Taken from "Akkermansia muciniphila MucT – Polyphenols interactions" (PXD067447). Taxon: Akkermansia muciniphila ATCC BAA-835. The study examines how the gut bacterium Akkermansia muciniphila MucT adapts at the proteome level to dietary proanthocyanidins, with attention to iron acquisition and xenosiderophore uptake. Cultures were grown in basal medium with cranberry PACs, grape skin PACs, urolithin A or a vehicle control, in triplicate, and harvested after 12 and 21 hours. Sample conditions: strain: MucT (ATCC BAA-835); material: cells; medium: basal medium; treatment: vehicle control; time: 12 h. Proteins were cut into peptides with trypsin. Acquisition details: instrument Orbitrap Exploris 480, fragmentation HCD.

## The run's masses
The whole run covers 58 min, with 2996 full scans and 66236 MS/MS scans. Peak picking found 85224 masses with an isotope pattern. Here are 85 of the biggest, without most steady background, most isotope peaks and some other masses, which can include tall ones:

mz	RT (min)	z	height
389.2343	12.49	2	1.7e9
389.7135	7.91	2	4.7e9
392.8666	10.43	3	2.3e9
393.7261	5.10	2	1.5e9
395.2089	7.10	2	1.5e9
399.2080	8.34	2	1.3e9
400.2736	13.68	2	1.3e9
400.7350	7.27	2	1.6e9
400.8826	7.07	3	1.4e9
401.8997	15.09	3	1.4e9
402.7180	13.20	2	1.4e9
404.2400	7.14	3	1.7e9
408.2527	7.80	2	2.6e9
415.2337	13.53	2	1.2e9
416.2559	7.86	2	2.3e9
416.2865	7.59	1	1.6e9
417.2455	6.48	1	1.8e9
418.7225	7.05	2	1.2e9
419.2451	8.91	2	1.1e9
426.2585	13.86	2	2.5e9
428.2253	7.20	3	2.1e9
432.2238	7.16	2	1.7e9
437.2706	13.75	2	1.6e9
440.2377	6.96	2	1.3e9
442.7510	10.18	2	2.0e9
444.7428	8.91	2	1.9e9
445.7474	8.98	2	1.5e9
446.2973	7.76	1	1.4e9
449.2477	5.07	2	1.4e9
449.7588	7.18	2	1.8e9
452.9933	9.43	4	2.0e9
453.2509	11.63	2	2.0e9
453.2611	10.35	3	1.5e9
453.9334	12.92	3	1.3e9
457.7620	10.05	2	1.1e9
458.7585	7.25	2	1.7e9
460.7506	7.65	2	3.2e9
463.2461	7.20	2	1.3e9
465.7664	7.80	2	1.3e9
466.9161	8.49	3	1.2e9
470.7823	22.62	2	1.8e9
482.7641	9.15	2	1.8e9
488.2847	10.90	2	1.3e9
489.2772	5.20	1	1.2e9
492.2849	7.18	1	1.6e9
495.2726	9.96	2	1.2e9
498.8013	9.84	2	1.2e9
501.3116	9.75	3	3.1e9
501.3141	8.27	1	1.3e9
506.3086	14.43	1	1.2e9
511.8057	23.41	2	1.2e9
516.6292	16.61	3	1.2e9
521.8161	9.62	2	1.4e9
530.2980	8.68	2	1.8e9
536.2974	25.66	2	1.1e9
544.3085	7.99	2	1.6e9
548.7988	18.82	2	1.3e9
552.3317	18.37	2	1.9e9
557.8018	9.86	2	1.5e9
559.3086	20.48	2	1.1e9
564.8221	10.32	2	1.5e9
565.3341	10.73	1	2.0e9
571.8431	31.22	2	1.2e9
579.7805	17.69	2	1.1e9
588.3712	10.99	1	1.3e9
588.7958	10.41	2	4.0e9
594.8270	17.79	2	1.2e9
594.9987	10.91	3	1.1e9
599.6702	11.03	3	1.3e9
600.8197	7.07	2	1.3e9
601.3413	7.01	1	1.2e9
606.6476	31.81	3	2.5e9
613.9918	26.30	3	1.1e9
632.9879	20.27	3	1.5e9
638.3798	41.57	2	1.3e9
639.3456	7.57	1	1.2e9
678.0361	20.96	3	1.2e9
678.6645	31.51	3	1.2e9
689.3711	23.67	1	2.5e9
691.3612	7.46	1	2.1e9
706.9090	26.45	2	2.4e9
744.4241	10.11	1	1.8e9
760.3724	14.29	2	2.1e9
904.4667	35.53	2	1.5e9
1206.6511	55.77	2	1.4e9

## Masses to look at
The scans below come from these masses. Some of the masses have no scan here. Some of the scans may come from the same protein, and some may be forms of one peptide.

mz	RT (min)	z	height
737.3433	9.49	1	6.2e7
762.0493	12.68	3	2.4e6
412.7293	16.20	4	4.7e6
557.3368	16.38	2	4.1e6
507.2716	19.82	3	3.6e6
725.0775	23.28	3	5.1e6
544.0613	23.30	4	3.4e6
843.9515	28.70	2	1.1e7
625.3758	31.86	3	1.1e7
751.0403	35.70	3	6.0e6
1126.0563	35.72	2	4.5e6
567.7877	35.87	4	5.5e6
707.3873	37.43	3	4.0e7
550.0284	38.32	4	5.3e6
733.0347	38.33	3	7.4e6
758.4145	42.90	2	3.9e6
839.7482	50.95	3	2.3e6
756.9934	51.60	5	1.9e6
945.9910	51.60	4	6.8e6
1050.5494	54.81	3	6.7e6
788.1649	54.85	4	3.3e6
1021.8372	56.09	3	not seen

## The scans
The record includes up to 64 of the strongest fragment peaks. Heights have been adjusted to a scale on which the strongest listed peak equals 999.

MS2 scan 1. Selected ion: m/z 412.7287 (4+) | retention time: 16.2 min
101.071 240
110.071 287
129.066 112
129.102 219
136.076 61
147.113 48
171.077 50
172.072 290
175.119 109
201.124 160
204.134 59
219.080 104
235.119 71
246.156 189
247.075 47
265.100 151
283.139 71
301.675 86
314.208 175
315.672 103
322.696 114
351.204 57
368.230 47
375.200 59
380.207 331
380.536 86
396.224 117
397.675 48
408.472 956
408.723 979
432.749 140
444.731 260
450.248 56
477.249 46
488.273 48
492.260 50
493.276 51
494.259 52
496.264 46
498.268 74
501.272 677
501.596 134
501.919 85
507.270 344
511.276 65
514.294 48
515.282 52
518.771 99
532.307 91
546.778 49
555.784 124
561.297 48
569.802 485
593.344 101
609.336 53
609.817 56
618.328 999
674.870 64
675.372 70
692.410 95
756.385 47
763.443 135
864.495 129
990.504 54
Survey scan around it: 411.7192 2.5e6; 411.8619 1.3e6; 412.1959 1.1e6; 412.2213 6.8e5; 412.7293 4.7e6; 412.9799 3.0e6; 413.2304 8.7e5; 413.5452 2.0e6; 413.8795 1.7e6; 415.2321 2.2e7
Call: KGNLPHIEDRLEAR - 0.99
Matched peaks: 110.071 immonium H, 172.072 int GN, 175.119 y1, 235.119 int PH, 246.156 y2, 283.139 b3-NH3, 315.672 b6-NH3^2+, 322.696 y5^2+, 375.200 y3, 380.207 y6^2+, 396.224 b4-NH3, 408.472 p-NH3^4+, 408.723 p-NH3^4+ iso1, 444.731 y7^2+, 450.248 y11^3+, 477.249 int PHIE, 493.276 b5-NH3, 501.272 y8^2+, 507.270 y13^3+, 569.802 y9^2+, 609.817 y10-NH3^2+, 618.328 y10^2+, 674.870 y11^2+, 675.372 y11^2+ iso1
Probably mixed in: GADMTAVNKFGK (3+, m/z 413.55): 129.066 b2, 147.113 y1, 204.134 y2, 351.204 y3, 593.344 y5, 692.410 y6, 763.443 y7, 864.495 y8

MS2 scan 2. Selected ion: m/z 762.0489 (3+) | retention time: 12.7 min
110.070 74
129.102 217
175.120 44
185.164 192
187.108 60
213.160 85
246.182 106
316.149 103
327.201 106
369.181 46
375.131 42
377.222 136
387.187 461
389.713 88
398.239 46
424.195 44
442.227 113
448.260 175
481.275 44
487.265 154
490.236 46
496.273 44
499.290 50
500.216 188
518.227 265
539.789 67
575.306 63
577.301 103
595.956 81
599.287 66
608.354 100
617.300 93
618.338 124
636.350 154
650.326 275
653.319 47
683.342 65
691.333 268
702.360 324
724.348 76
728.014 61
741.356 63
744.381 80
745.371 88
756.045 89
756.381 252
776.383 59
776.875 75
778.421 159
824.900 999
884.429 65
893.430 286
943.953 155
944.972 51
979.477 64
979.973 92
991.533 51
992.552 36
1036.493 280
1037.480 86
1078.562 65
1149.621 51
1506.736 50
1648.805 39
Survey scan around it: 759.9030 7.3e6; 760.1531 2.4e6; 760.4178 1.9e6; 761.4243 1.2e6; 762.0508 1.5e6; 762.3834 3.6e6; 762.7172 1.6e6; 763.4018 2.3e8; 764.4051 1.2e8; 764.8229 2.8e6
Call: LVNATHPGESEASGGVKYGASPR - 0.99
Matched peaks: 110.070 immonium H, 175.120 y1, 185.164 a2, 213.160 b2, 327.201 b3, 389.713 y7^2+, 398.239 b4, 424.195 int NATH, 481.275 b5-H2O, 487.265 y5, 496.273 y10^2+, 499.290 b5, 539.789 y11^2+, 575.306 y12^2+, 608.354 a6, 618.338 b6-H2O, 636.350 b6, 650.326 y6, 653.319 y20^3+, 683.342 y14^2+, 691.333 y21^3+, 756.045 p-H2O^3+, 756.381 p-NH3^3+, 776.383 y16^2+, 778.421 y7, 824.900 y17^2+, 884.429 y18-H2O^2+, 893.430 y18^2+, 943.953 y19^2+, 979.477 y20^2+, 979.973 y20^2+ iso1, 991.533 y10, 1036.493 y21^2+, 1078.562 y11, 1149.621 y12, 1506.736 b16, 1648.805 y17

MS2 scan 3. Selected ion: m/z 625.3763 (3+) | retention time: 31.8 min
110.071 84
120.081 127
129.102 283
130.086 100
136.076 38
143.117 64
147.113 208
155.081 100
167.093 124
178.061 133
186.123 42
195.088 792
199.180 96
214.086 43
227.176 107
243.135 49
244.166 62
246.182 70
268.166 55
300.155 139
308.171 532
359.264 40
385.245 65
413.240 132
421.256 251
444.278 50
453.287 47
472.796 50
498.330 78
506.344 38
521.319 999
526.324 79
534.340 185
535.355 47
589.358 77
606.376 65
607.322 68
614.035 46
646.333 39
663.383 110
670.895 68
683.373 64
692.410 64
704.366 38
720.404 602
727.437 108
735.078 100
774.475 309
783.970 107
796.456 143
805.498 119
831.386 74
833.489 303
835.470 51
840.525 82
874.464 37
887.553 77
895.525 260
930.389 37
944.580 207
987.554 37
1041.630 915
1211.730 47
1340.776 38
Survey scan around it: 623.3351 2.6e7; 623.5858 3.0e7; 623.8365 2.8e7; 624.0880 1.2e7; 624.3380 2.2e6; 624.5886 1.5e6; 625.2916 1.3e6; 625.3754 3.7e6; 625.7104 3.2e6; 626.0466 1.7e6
Call: GHILLEGLPGLGKTELVK - 0.99
Matched peaks: 110.071 immonium H, 129.102 y1-H2O, 130.086 y1-NH3, 147.113 y1, 155.081 int PG, 167.093 a2, 186.123 int GK, 195.088 b2, 199.180 int IL-CO, 227.176 int IL, 243.135 int LE, 246.182 y2, 268.166 int GLP, 300.155 int LEG, 308.171 b3, 359.264 y3, 413.240 int LLEG, 421.256 b4, 444.278 y8^2+, 472.796 y9^2+, 506.344 a5, 521.319 y10^2+, 534.340 b5, 589.358 y5, 606.376 y12^2+, 663.383 b6, 670.895 y13^2+, 692.410 a7, 720.404 b7, 727.437 y14^2+, 774.475 y7, 783.970 y15^2+, 805.498 a8, 833.489 b8, 840.525 y16^2+, 887.553 y8, 944.580 y9, 987.554 b10, 1041.630 y10, 1211.730 y12, 1340.776 y13

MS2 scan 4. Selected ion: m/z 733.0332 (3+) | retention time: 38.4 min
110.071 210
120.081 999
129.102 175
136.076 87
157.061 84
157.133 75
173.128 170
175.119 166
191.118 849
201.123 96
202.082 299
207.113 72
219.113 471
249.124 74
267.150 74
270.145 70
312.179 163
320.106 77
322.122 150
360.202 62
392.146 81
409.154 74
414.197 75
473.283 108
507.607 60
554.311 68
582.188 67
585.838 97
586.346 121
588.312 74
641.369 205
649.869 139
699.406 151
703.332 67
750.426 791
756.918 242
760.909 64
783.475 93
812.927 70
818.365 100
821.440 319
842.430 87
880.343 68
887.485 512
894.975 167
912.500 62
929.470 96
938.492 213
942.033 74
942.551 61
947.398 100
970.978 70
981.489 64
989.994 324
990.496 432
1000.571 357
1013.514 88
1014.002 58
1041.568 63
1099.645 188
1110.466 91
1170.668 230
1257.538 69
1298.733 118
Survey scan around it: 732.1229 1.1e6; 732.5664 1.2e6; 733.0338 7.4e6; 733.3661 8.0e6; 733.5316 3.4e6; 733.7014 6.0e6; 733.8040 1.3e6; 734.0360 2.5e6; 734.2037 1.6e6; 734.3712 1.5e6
Call: AFCSFEDVQAVIHPVLEHR - 0.99
Matched peaks: 110.071 immonium H, 120.081 immonium F, 175.119 y1, 191.118 a2, 219.113 b2, 312.179 y2, 322.122 b3, 392.146 int FED, 409.154 b4, 414.197 int DVQA, 554.311 y4, 585.838 y10^2+, 649.869 y11^2+, 699.406 y12^2+, 750.426 y6, 756.918 y13^2+, 812.927 y14-NH3^2+, 821.440 y14^2+, 887.485 y7, 894.975 y15^2+, 938.492 y16^2+, 981.489 y17-NH3^2+, 989.994 y17^2+, 990.496 y17^2+ iso1, 1000.571 y8, 1099.645 y9, 1170.668 y10, 1298.733 y11

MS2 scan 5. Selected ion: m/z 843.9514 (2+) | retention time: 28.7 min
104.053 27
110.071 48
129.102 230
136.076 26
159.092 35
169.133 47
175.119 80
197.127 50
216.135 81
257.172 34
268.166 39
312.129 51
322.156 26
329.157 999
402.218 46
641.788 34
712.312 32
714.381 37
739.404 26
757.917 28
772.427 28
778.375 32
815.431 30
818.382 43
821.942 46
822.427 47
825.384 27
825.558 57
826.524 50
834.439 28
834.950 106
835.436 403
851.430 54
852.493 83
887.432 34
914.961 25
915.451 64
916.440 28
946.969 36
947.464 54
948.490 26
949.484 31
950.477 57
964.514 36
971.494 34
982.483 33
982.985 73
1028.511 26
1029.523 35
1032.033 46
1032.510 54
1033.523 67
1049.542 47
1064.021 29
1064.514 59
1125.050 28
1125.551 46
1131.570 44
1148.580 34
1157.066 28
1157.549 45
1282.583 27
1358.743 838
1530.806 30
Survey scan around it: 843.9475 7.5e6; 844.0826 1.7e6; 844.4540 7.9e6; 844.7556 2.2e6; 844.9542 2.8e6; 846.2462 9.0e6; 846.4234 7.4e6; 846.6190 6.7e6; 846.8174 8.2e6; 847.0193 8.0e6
Call: RGDPIVTLPSFQNSR - 0.90
Matched peaks: 175.119 y1, 312.129 b3-NH3, 329.157 b3, 739.404 b7, 818.382 y7-NH3, 834.950 p-H2O^2+, 835.436 p-NH3^2+, 852.493 b8, 948.490 y8, 1032.510 y9-NH3, 1049.542 y9, 1131.570 y10-NH3, 1358.743 y12

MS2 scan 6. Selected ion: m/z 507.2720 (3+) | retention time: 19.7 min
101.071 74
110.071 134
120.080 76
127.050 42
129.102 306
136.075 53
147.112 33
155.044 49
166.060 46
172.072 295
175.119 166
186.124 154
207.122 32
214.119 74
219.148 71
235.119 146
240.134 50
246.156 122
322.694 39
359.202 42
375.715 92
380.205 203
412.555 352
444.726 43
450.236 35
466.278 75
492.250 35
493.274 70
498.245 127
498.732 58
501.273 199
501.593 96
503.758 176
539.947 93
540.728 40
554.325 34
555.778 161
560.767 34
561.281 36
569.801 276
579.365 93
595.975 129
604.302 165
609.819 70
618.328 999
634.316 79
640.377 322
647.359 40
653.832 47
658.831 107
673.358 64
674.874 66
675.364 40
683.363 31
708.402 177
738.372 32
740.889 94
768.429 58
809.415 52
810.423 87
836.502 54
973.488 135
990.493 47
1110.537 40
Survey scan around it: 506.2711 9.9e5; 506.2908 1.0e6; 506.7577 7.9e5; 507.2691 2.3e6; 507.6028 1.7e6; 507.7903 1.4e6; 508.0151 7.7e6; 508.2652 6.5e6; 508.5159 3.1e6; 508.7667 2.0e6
Relative to scan 1, the neutral mass is about 128.09 Da lighter. Shared peaks include scan 1's y2, y5^2+, y6^2+, y7^2+, y8^2+, y9^2+, y10^2+ and y11^2+.
Call: GNLPHIEDRLEAR - 0.99
Matched peaks: 110.071 immonium H, 155.044 b2-NH3, 172.072 b2, 175.119 y1, 246.156 y2, 322.694 y5^2+, 380.205 y6^2+, 412.555 y10^3+, 444.726 y7^2+, 501.273 y8^2+, 501.593 p-NH3^3+, 561.281 y9-NH3^2+, 569.801 y9^2+, 609.819 y10-NH3^2+, 618.328 y10^2+, 674.874 y11^2+
Probably mixed in: KDPAHDEESALKEIYKR (4+, m/z 508.02): 466.278 y3, 579.365 y4, 708.402 y5, 836.502 y6

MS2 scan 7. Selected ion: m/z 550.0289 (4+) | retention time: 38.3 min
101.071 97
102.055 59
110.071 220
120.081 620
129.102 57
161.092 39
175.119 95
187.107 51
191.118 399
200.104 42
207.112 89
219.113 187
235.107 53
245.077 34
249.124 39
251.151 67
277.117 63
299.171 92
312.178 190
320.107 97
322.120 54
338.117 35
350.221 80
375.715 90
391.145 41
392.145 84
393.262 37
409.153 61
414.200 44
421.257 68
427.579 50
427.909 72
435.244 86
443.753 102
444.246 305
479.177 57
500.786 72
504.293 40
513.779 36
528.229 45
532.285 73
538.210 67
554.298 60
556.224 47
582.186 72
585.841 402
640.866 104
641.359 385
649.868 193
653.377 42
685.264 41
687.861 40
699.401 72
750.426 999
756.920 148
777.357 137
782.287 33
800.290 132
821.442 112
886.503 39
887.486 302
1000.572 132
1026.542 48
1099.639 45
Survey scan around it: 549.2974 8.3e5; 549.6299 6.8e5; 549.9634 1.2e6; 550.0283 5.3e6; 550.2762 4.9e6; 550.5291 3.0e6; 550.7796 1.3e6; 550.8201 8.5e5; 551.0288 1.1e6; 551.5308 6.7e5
Same neutral mass as scan 4, in a different charge state and at about the same time. The peaks in common include scan 4's y7, y8, y9, y10^2+, y11^2+, y12^2+, y13^2+ and y14^2+.
Call: AFCSFEDVQAVIHPVLEHR - 0.99
Matched peaks: 101.071 immonium Q, 102.055 immonium E, 110.071 immonium H, 120.081 immonium F, 175.119 y1, 191.118 a2, 200.104 int QA, 207.112 int SF-CO, 219.113 b2, 235.107 int SF, 245.077 int ED, 249.124 int FE-CO, 251.151 int IH, 277.117 int FE, 299.171 int VQA, 312.178 y2, 320.107 int FCS-H2O, 322.120 b3, 338.117 int FCS, 350.221 int VIH, 375.715 y6^2+, 391.145 b4-H2O, 392.145 int FED, 409.153 b4, 414.200 int DVQA, 421.257 int AVIH, 435.244 y7-H2O^2+, 444.246 y7^2+, 479.177 int SFED, 500.786 y8^2+, 528.229 a5, 538.210 b5-H2O, 554.298 y4, 556.224 b5, 585.841 y10^2+, 640.866 y11-H2O^2+, 641.359 y11-NH3^2+, 649.868 y11^2+, 653.377 y5, 685.264 b6, 699.401 y12^2+, 750.426 y6, 756.920 y13^2+, 782.287 b7-H2O, 800.290 b7, 821.442 y14^2+, 887.486 y7, 1000.572 y8, 1099.639 y9

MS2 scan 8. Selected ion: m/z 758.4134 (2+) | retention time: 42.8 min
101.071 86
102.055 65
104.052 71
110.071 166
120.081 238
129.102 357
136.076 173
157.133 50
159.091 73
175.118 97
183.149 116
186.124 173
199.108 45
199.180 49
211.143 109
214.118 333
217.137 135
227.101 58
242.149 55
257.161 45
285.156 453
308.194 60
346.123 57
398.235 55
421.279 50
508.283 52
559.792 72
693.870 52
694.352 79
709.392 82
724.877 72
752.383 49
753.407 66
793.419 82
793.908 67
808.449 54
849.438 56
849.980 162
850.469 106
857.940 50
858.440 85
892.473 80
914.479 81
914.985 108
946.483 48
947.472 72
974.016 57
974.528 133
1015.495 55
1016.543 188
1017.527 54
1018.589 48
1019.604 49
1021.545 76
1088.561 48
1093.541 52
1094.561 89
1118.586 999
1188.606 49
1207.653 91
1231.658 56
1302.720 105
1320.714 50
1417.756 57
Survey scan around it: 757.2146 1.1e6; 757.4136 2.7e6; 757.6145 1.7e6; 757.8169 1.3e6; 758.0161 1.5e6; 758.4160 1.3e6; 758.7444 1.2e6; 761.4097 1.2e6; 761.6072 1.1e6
Call: NVAIPEVVADYIGR - 0.99
Matched peaks: 102.055 immonium E, 136.076 immonium Y, 175.118 y1, 183.149 int IP-CO, 186.124 a2, 199.108 int PE-CO, 211.143 int IP, 214.118 b2, 227.101 int PE, 257.161 a3, 285.156 b3, 398.235 b4, 508.283 y4, 559.792 y10^2+, 694.352 y6, 793.419 y7, 892.473 y8, 1021.545 y9, 1118.586 y10, 1231.658 y11, 1302.720 y12

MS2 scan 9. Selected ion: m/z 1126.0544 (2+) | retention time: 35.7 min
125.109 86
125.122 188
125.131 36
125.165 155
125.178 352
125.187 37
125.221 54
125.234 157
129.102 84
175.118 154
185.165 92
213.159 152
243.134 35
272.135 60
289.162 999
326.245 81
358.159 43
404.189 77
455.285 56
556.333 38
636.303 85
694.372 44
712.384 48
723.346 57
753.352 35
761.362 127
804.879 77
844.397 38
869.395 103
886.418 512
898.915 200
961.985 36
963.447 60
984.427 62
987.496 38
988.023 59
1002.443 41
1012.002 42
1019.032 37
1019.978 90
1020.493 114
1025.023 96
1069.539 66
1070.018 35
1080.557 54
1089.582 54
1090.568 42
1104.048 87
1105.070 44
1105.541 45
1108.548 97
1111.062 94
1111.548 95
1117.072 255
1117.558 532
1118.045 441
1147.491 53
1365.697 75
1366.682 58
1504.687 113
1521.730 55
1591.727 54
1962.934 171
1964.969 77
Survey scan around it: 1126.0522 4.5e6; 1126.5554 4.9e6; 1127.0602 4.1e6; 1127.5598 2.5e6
Call: IVLETSSPLFYDYYRDNR - 0.99
Matched peaks: 175.118 y1, 185.165 a2, 213.159 b2, 243.134 int LE, 272.135 y2-NH3, 289.162 y2, 326.245 b3, 404.189 y3, 455.285 b4, 556.333 b5, 636.303 int PLFYD, 712.384 b7-H2O, 723.346 y5, 761.362 y11^2+, 804.879 y12^2+, 869.395 y6-NH3, 886.418 y6, 898.915 y14^2+, 963.447 y15^2+, 984.427 y7-NH3, 1019.978 y16^2+, 1117.558 p-NH3^2+, 1147.491 y8-NH3, 1365.697 b12, 1504.687 y11-NH3, 1521.730 y11, 1591.727 y12-NH3, 1962.934 b16

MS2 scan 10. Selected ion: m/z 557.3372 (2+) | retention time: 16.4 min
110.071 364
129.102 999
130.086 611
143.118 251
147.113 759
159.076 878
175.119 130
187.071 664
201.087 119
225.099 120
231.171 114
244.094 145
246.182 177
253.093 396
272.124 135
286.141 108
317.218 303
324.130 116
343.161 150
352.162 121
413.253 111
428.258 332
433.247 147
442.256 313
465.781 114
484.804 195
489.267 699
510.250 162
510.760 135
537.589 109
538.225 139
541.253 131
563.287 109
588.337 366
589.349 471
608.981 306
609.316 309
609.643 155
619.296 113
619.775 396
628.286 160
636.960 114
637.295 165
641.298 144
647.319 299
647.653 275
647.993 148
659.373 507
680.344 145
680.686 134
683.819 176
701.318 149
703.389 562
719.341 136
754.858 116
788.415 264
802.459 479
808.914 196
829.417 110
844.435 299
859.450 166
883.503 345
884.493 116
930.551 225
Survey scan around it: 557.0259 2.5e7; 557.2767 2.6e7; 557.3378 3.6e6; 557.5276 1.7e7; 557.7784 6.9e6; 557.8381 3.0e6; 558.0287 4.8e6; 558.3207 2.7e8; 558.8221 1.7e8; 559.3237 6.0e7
Call: not identified
Part of the spectrum fits: DAVDHAADRTADKAEAVGDAVK (4+, m/z 557.03): 147.113 y1, 187.071 b2, 246.182 y2, 286.141 b3, 317.218 y3, 489.267 y5, 538.225 b5, 588.337 y6, 659.373 y7, 788.415 y8, 859.450 y9

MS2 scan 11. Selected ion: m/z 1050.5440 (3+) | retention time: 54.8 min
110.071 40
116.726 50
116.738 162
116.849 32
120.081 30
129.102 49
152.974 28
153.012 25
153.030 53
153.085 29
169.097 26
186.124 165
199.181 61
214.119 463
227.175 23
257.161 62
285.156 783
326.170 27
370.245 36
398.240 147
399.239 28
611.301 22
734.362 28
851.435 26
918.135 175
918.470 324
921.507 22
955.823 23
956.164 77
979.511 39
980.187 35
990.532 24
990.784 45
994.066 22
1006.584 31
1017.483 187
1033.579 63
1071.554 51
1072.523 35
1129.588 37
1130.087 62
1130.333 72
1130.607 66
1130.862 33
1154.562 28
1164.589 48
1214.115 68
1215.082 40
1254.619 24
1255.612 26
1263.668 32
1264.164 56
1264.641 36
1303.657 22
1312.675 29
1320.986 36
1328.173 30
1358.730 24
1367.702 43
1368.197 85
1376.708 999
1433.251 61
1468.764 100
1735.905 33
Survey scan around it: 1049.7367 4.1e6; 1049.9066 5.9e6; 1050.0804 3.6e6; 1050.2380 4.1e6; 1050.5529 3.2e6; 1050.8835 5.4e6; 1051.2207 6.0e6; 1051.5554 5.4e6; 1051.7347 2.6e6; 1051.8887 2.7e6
Compared with scan 8, the neutral mass is about 1633.80 Da heavier. Shared peaks include scan 8's b2, b3 and b4. Shifted by that mass, divided by the ion's charge: scan 8's y10^2+ to 1376.708 (y27^2+ here).
Call: NVAIPEVVADYIGRLVNATHPGESEASGGVK - 0.90
Matched peaks: 110.071 immonium H, 129.102 y1-H2O, 186.124 a2, 214.119 b2, 257.161 a3, 285.156 b3, 326.170 int PEV, 370.245 a4, 398.240 b4, 611.301 int PEVVAD, 734.362 y8, 979.511 y29^3+, 990.532 b10-H2O, 1017.483 y11, 1071.554 y21^2+, 1154.562 y12, 1164.589 y23^2+, 1214.115 y24^2+, 1255.612 y13, 1263.668 y25^2+, 1264.164 y25^2+ iso1, 1328.173 y26^2+, 1367.702 y27-H2O^2+, 1368.197 y27-NH3^2+, 1376.708 y27^2+, 1433.251 y28^2+, 1468.764 y29^2+

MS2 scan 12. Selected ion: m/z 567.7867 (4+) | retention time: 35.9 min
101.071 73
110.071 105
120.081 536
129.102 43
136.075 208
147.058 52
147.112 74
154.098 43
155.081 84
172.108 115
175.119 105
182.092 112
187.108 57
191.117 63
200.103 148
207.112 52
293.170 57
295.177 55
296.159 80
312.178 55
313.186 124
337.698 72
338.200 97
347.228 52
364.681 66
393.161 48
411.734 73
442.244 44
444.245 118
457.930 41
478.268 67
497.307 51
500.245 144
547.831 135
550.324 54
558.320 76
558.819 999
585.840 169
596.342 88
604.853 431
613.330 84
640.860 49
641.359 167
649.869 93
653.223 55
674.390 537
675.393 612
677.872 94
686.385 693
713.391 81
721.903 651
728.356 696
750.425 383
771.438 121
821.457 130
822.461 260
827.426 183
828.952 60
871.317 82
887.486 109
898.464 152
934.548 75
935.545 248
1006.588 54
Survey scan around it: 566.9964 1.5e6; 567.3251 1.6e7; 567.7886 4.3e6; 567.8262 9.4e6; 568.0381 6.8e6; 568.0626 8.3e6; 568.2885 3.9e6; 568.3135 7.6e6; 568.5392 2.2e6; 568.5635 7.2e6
Compared with scan 7, this peptide measures about 71.03 Da heavier. The peaks in common include that scan's y1, y2, y6, y7, y7^2+, y10^2+ and y11^2+. Shifted by that mass: that scan's b3 to 393.161.
Call: AFC[+71.0371]SFEDVQAVIHPVLEHR - 0.70 / another sequence or form - 0.30
Matched peaks: 101.071 immonium Q, 110.071 immonium H, 120.081 immonium F, 175.119 y1, 191.117 a2, 312.178 y2, 393.161 b3, 444.245 y7^2+, 550.324 y9^2+, 585.840 y10^2+, 640.860 y11-H2O^2+, 641.359 y11-NH3^2+, 649.869 y11^2+, 750.425 y6, 887.486 y7

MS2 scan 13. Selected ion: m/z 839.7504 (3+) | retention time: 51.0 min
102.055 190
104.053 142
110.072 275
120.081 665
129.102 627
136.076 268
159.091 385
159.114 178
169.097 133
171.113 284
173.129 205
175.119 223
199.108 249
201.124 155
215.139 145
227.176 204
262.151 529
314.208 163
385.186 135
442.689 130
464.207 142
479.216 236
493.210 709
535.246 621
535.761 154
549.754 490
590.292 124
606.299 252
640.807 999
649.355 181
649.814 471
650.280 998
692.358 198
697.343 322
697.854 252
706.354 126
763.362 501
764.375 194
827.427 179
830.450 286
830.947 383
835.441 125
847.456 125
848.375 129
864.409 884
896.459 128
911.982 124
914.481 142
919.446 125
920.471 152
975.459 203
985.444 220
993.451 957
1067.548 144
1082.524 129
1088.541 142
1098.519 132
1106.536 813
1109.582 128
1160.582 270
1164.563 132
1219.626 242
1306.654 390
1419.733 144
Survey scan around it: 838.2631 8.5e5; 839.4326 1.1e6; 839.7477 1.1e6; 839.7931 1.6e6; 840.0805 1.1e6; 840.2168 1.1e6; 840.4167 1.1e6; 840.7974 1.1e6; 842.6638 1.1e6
Call: TPWYQGDHLLSILETLDASDSR - 0.99
Matched peaks: 102.055 immonium E, 110.072 immonium H, 136.076 immonium Y, 159.091 immonium W, 171.113 a2, 173.129 int LS-CO, 175.119 y1, 199.108 b2, 201.124 int LS, 215.139 int TL, 227.176 int LL, 262.151 y2, 314.208 int LLS, 385.186 b3, 464.207 y4, 493.210 b8^2+, 535.246 y5, 549.754 b9^2+, 606.299 b10^2+, 640.807 b11-H2O^2+, 649.814 b11^2+, 650.280 y6, 697.343 b12-H2O^2+, 706.354 b12^2+, 763.362 y7, 827.427 b14^2+, 835.441 y15^2+, 864.409 y8, 993.451 y9, 1088.541 y10-H2O, 1098.519 b9, 1106.536 y10, 1219.626 y11, 1306.654 y12, 1419.733 y13

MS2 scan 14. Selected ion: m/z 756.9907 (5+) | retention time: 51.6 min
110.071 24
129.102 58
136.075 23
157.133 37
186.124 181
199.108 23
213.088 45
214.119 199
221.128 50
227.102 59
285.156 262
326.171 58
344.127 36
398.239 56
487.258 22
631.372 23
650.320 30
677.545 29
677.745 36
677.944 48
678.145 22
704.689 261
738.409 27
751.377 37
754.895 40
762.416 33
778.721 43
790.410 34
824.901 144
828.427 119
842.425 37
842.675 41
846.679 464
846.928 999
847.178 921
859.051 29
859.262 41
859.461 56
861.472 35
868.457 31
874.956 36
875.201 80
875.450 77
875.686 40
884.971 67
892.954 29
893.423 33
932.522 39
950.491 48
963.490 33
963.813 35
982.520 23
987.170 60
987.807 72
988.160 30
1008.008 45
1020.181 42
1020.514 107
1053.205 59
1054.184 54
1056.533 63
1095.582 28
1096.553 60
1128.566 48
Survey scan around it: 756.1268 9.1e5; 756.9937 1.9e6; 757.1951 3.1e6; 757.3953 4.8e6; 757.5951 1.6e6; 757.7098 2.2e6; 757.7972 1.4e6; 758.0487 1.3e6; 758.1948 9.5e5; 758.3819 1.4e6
Relative to scan 11, the neutral mass is about 631.31 Da heavier. The peaks in common include that scan's b2, b3 and b4.
Call: NVAIPEVVADYIGRLVNATHPGESEASGGVKYGASPR - 0.90
Matched peaks: 110.071 immonium H, 136.075 immonium Y, 186.124 a2, 214.119 b2, 285.156 b3, 326.171 int PEV, 398.239 b4, 487.258 y5, 650.320 y6, 824.901 y17^2+, 859.461 y8-H2O, 893.423 y18^2+, 963.490 y28^3+, 987.170 y29^3+, 1020.181 y30^3+, 1020.514 y30^3+ iso1, 1053.205 y31^3+, 1128.566 y33^3+
Probably mixed in: GTPDMLFDANLYAVMGKLEGK (3+, m/z 757.37): 631.372 y6, 762.416 y7, 932.522 y9, 1095.582 y10

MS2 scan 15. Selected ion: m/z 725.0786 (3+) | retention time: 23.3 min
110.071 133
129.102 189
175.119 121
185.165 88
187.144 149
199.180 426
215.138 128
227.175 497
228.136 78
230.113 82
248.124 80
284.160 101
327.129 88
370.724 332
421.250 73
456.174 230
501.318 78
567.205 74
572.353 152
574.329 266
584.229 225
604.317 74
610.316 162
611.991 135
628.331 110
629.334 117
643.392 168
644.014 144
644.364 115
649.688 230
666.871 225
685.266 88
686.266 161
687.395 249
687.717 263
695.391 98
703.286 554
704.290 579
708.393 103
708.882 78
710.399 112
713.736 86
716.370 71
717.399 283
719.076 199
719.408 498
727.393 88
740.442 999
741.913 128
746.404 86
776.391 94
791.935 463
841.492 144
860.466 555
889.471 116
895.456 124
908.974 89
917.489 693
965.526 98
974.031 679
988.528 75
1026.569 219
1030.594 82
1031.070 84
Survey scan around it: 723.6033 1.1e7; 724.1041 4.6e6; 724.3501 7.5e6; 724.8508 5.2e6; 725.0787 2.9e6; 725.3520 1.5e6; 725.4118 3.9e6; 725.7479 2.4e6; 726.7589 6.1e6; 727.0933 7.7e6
Call: ILLNHTARLDGQTPAAVINR - 0.99
Matched peaks: 110.071 immonium H, 175.119 y1, 199.180 a2, 227.175 b2, 228.136 int LN, 230.113 int QT, 370.724 y7^2+, 421.250 y8^2+, 501.318 y4, 572.353 y5, 574.329 b10^2+, 611.991 y17^3+, 643.392 y6, 649.688 y18^3+, 666.871 b12^2+, 708.393 b13-H2O^2+, 708.882 b13-NH3^2+, 717.399 b13^2+, 719.076 p-H2O^3+, 719.408 p-NH3^3+, 740.442 y7, 791.935 y15^2+, 841.492 y8, 860.466 y16^2+, 908.974 y17-NH3^2+, 917.489 y17^2+, 965.526 y18-NH3^2+, 974.031 y18^2+, 1026.569 y10

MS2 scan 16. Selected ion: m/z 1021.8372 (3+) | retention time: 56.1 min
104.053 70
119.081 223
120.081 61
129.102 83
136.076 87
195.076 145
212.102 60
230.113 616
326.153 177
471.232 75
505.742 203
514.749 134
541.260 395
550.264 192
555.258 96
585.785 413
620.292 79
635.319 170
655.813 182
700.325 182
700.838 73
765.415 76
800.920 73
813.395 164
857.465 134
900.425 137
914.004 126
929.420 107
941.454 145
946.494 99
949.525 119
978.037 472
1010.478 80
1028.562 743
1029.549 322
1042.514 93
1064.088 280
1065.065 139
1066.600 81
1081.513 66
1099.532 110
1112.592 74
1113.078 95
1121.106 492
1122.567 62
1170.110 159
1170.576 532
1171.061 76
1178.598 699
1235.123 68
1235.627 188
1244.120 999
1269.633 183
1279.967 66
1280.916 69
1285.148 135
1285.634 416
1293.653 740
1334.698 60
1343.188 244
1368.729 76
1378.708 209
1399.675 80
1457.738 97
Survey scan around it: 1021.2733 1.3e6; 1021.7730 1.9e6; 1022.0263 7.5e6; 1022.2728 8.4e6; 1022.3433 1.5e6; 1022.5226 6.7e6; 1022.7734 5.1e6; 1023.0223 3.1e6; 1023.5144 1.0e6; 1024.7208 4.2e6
Call: unknown

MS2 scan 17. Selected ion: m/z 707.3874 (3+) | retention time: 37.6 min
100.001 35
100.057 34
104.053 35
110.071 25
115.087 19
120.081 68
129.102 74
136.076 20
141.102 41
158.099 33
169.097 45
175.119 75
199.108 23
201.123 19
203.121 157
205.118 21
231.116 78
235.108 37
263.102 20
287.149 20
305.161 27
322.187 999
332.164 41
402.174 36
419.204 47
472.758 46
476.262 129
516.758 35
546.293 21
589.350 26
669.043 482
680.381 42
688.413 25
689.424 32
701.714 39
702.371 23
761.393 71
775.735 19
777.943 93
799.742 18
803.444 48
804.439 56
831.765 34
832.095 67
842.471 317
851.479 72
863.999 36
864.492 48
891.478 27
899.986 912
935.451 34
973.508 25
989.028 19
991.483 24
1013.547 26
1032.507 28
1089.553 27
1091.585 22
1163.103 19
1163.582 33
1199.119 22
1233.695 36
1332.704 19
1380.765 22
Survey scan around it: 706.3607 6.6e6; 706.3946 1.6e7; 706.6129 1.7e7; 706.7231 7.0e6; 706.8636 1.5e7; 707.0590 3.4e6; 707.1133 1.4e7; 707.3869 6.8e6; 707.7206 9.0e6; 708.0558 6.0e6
Call: DFRFPVQTVIRPNLDFR - 0.99
Matched peaks: 120.081 immonium F, 175.119 y1, 201.123 int TV, 235.108 a2, 263.102 b2, 305.161 y2-NH3, 322.187 y2, 332.164 b5^2+, 402.174 b3-NH3, 419.204 b3, 669.043 y16^3+, 680.381 b11^2+, 701.714 p-NH3^3+, 761.393 y6, 777.943 y13^2+, 842.471 b14^2+, 851.479 y14^2+, 891.478 b15-NH3^2+, 899.986 b15^2+, 973.508 b16^2+, 1013.547 y8-NH3

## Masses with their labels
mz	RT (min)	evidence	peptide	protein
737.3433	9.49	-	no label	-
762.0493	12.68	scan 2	LVNATHPGESEASGGVKYGASPR	ATPase associated with various cellular activities AAA_3 (B2URB0)
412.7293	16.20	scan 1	KGNLPHIEDRLEAR	cysN
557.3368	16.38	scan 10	no label	-
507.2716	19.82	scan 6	GNLPHIEDRLEAR	cysN
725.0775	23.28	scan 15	ILLNHTARLDGQTPAAVINR	ATPase associated with various cellular activities AAA_3 (B2URB0)
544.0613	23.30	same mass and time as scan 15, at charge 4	ILLNHTARLDGQTPAAVINR	ATPase associated with various cellular activities AAA_3 (B2URB0)
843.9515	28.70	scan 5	RGDPIVTLPSFQNSR	cysN
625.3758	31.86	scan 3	GHILLEGLPGLGKTELVK	ATPase associated with various cellular activities AAA_3 (B2URB0)
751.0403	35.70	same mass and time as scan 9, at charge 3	IVLETSSPLFYDYYRDNR	cysN
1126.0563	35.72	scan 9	IVLETSSPLFYDYYRDNR	cysN
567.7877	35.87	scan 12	AFC[+71.0371]SFEDVQAVIHPVLEHR (uncertain)	ATPase associated with various cellular activities AAA_3 (B2URB0), if the peptide is right
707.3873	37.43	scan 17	DFRFPVQTVIRPNLDFR	cysN
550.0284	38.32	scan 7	AFCSFEDVQAVIHPVLEHR	ATPase associated with various cellular activities AAA_3 (B2URB0)
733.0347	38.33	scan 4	AFCSFEDVQAVIHPVLEHR	ATPase associated with various cellular activities AAA_3 (B2URB0)
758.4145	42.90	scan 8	NVAIPEVVADYIGR	ATPase associated with various cellular activities AAA_3 (B2URB0)
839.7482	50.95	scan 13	TPWYQGDHLLSILETLDASDSR	cysN
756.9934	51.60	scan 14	NVAIPEVVADYIGRLVNATHPGESEASGGVKYGASPR	ATPase associated with various cellular activities AAA_3 (B2URB0)
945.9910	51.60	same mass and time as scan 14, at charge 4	NVAIPEVVADYIGRLVNATHPGESEASGGVKYGASPR	ATPase associated with various cellular activities AAA_3 (B2URB0)
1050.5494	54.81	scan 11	NVAIPEVVADYIGRLVNATHPGESEASGGVK	ATPase associated with various cellular activities AAA_3 (B2URB0)
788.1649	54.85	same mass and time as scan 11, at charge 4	NVAIPEVVADYIGRLVNATHPGESEASGGVK	ATPase associated with various cellular activities AAA_3 (B2URB0)
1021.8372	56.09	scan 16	no label	-

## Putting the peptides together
- Scans 1, 5, 6, 9, 13 and 17: 6 peptides of Sulfate adenylyltransferase subunit 1 (cysN, B2URN7). These scans cover residues 208-229, 233-249, 262-276, 315-328 and 384-401 of its 575 residues.
- Scans 2, 3, 4, 7, 8, 11, 14 and 15: 7 peptides of ATPase associated with various cellular activities AAA_3 (Amuc_1170, B2URB0). These scans cover residues 48-65, 226-262 and 281-319 of its 341 residues. Scan 12 may belong here too.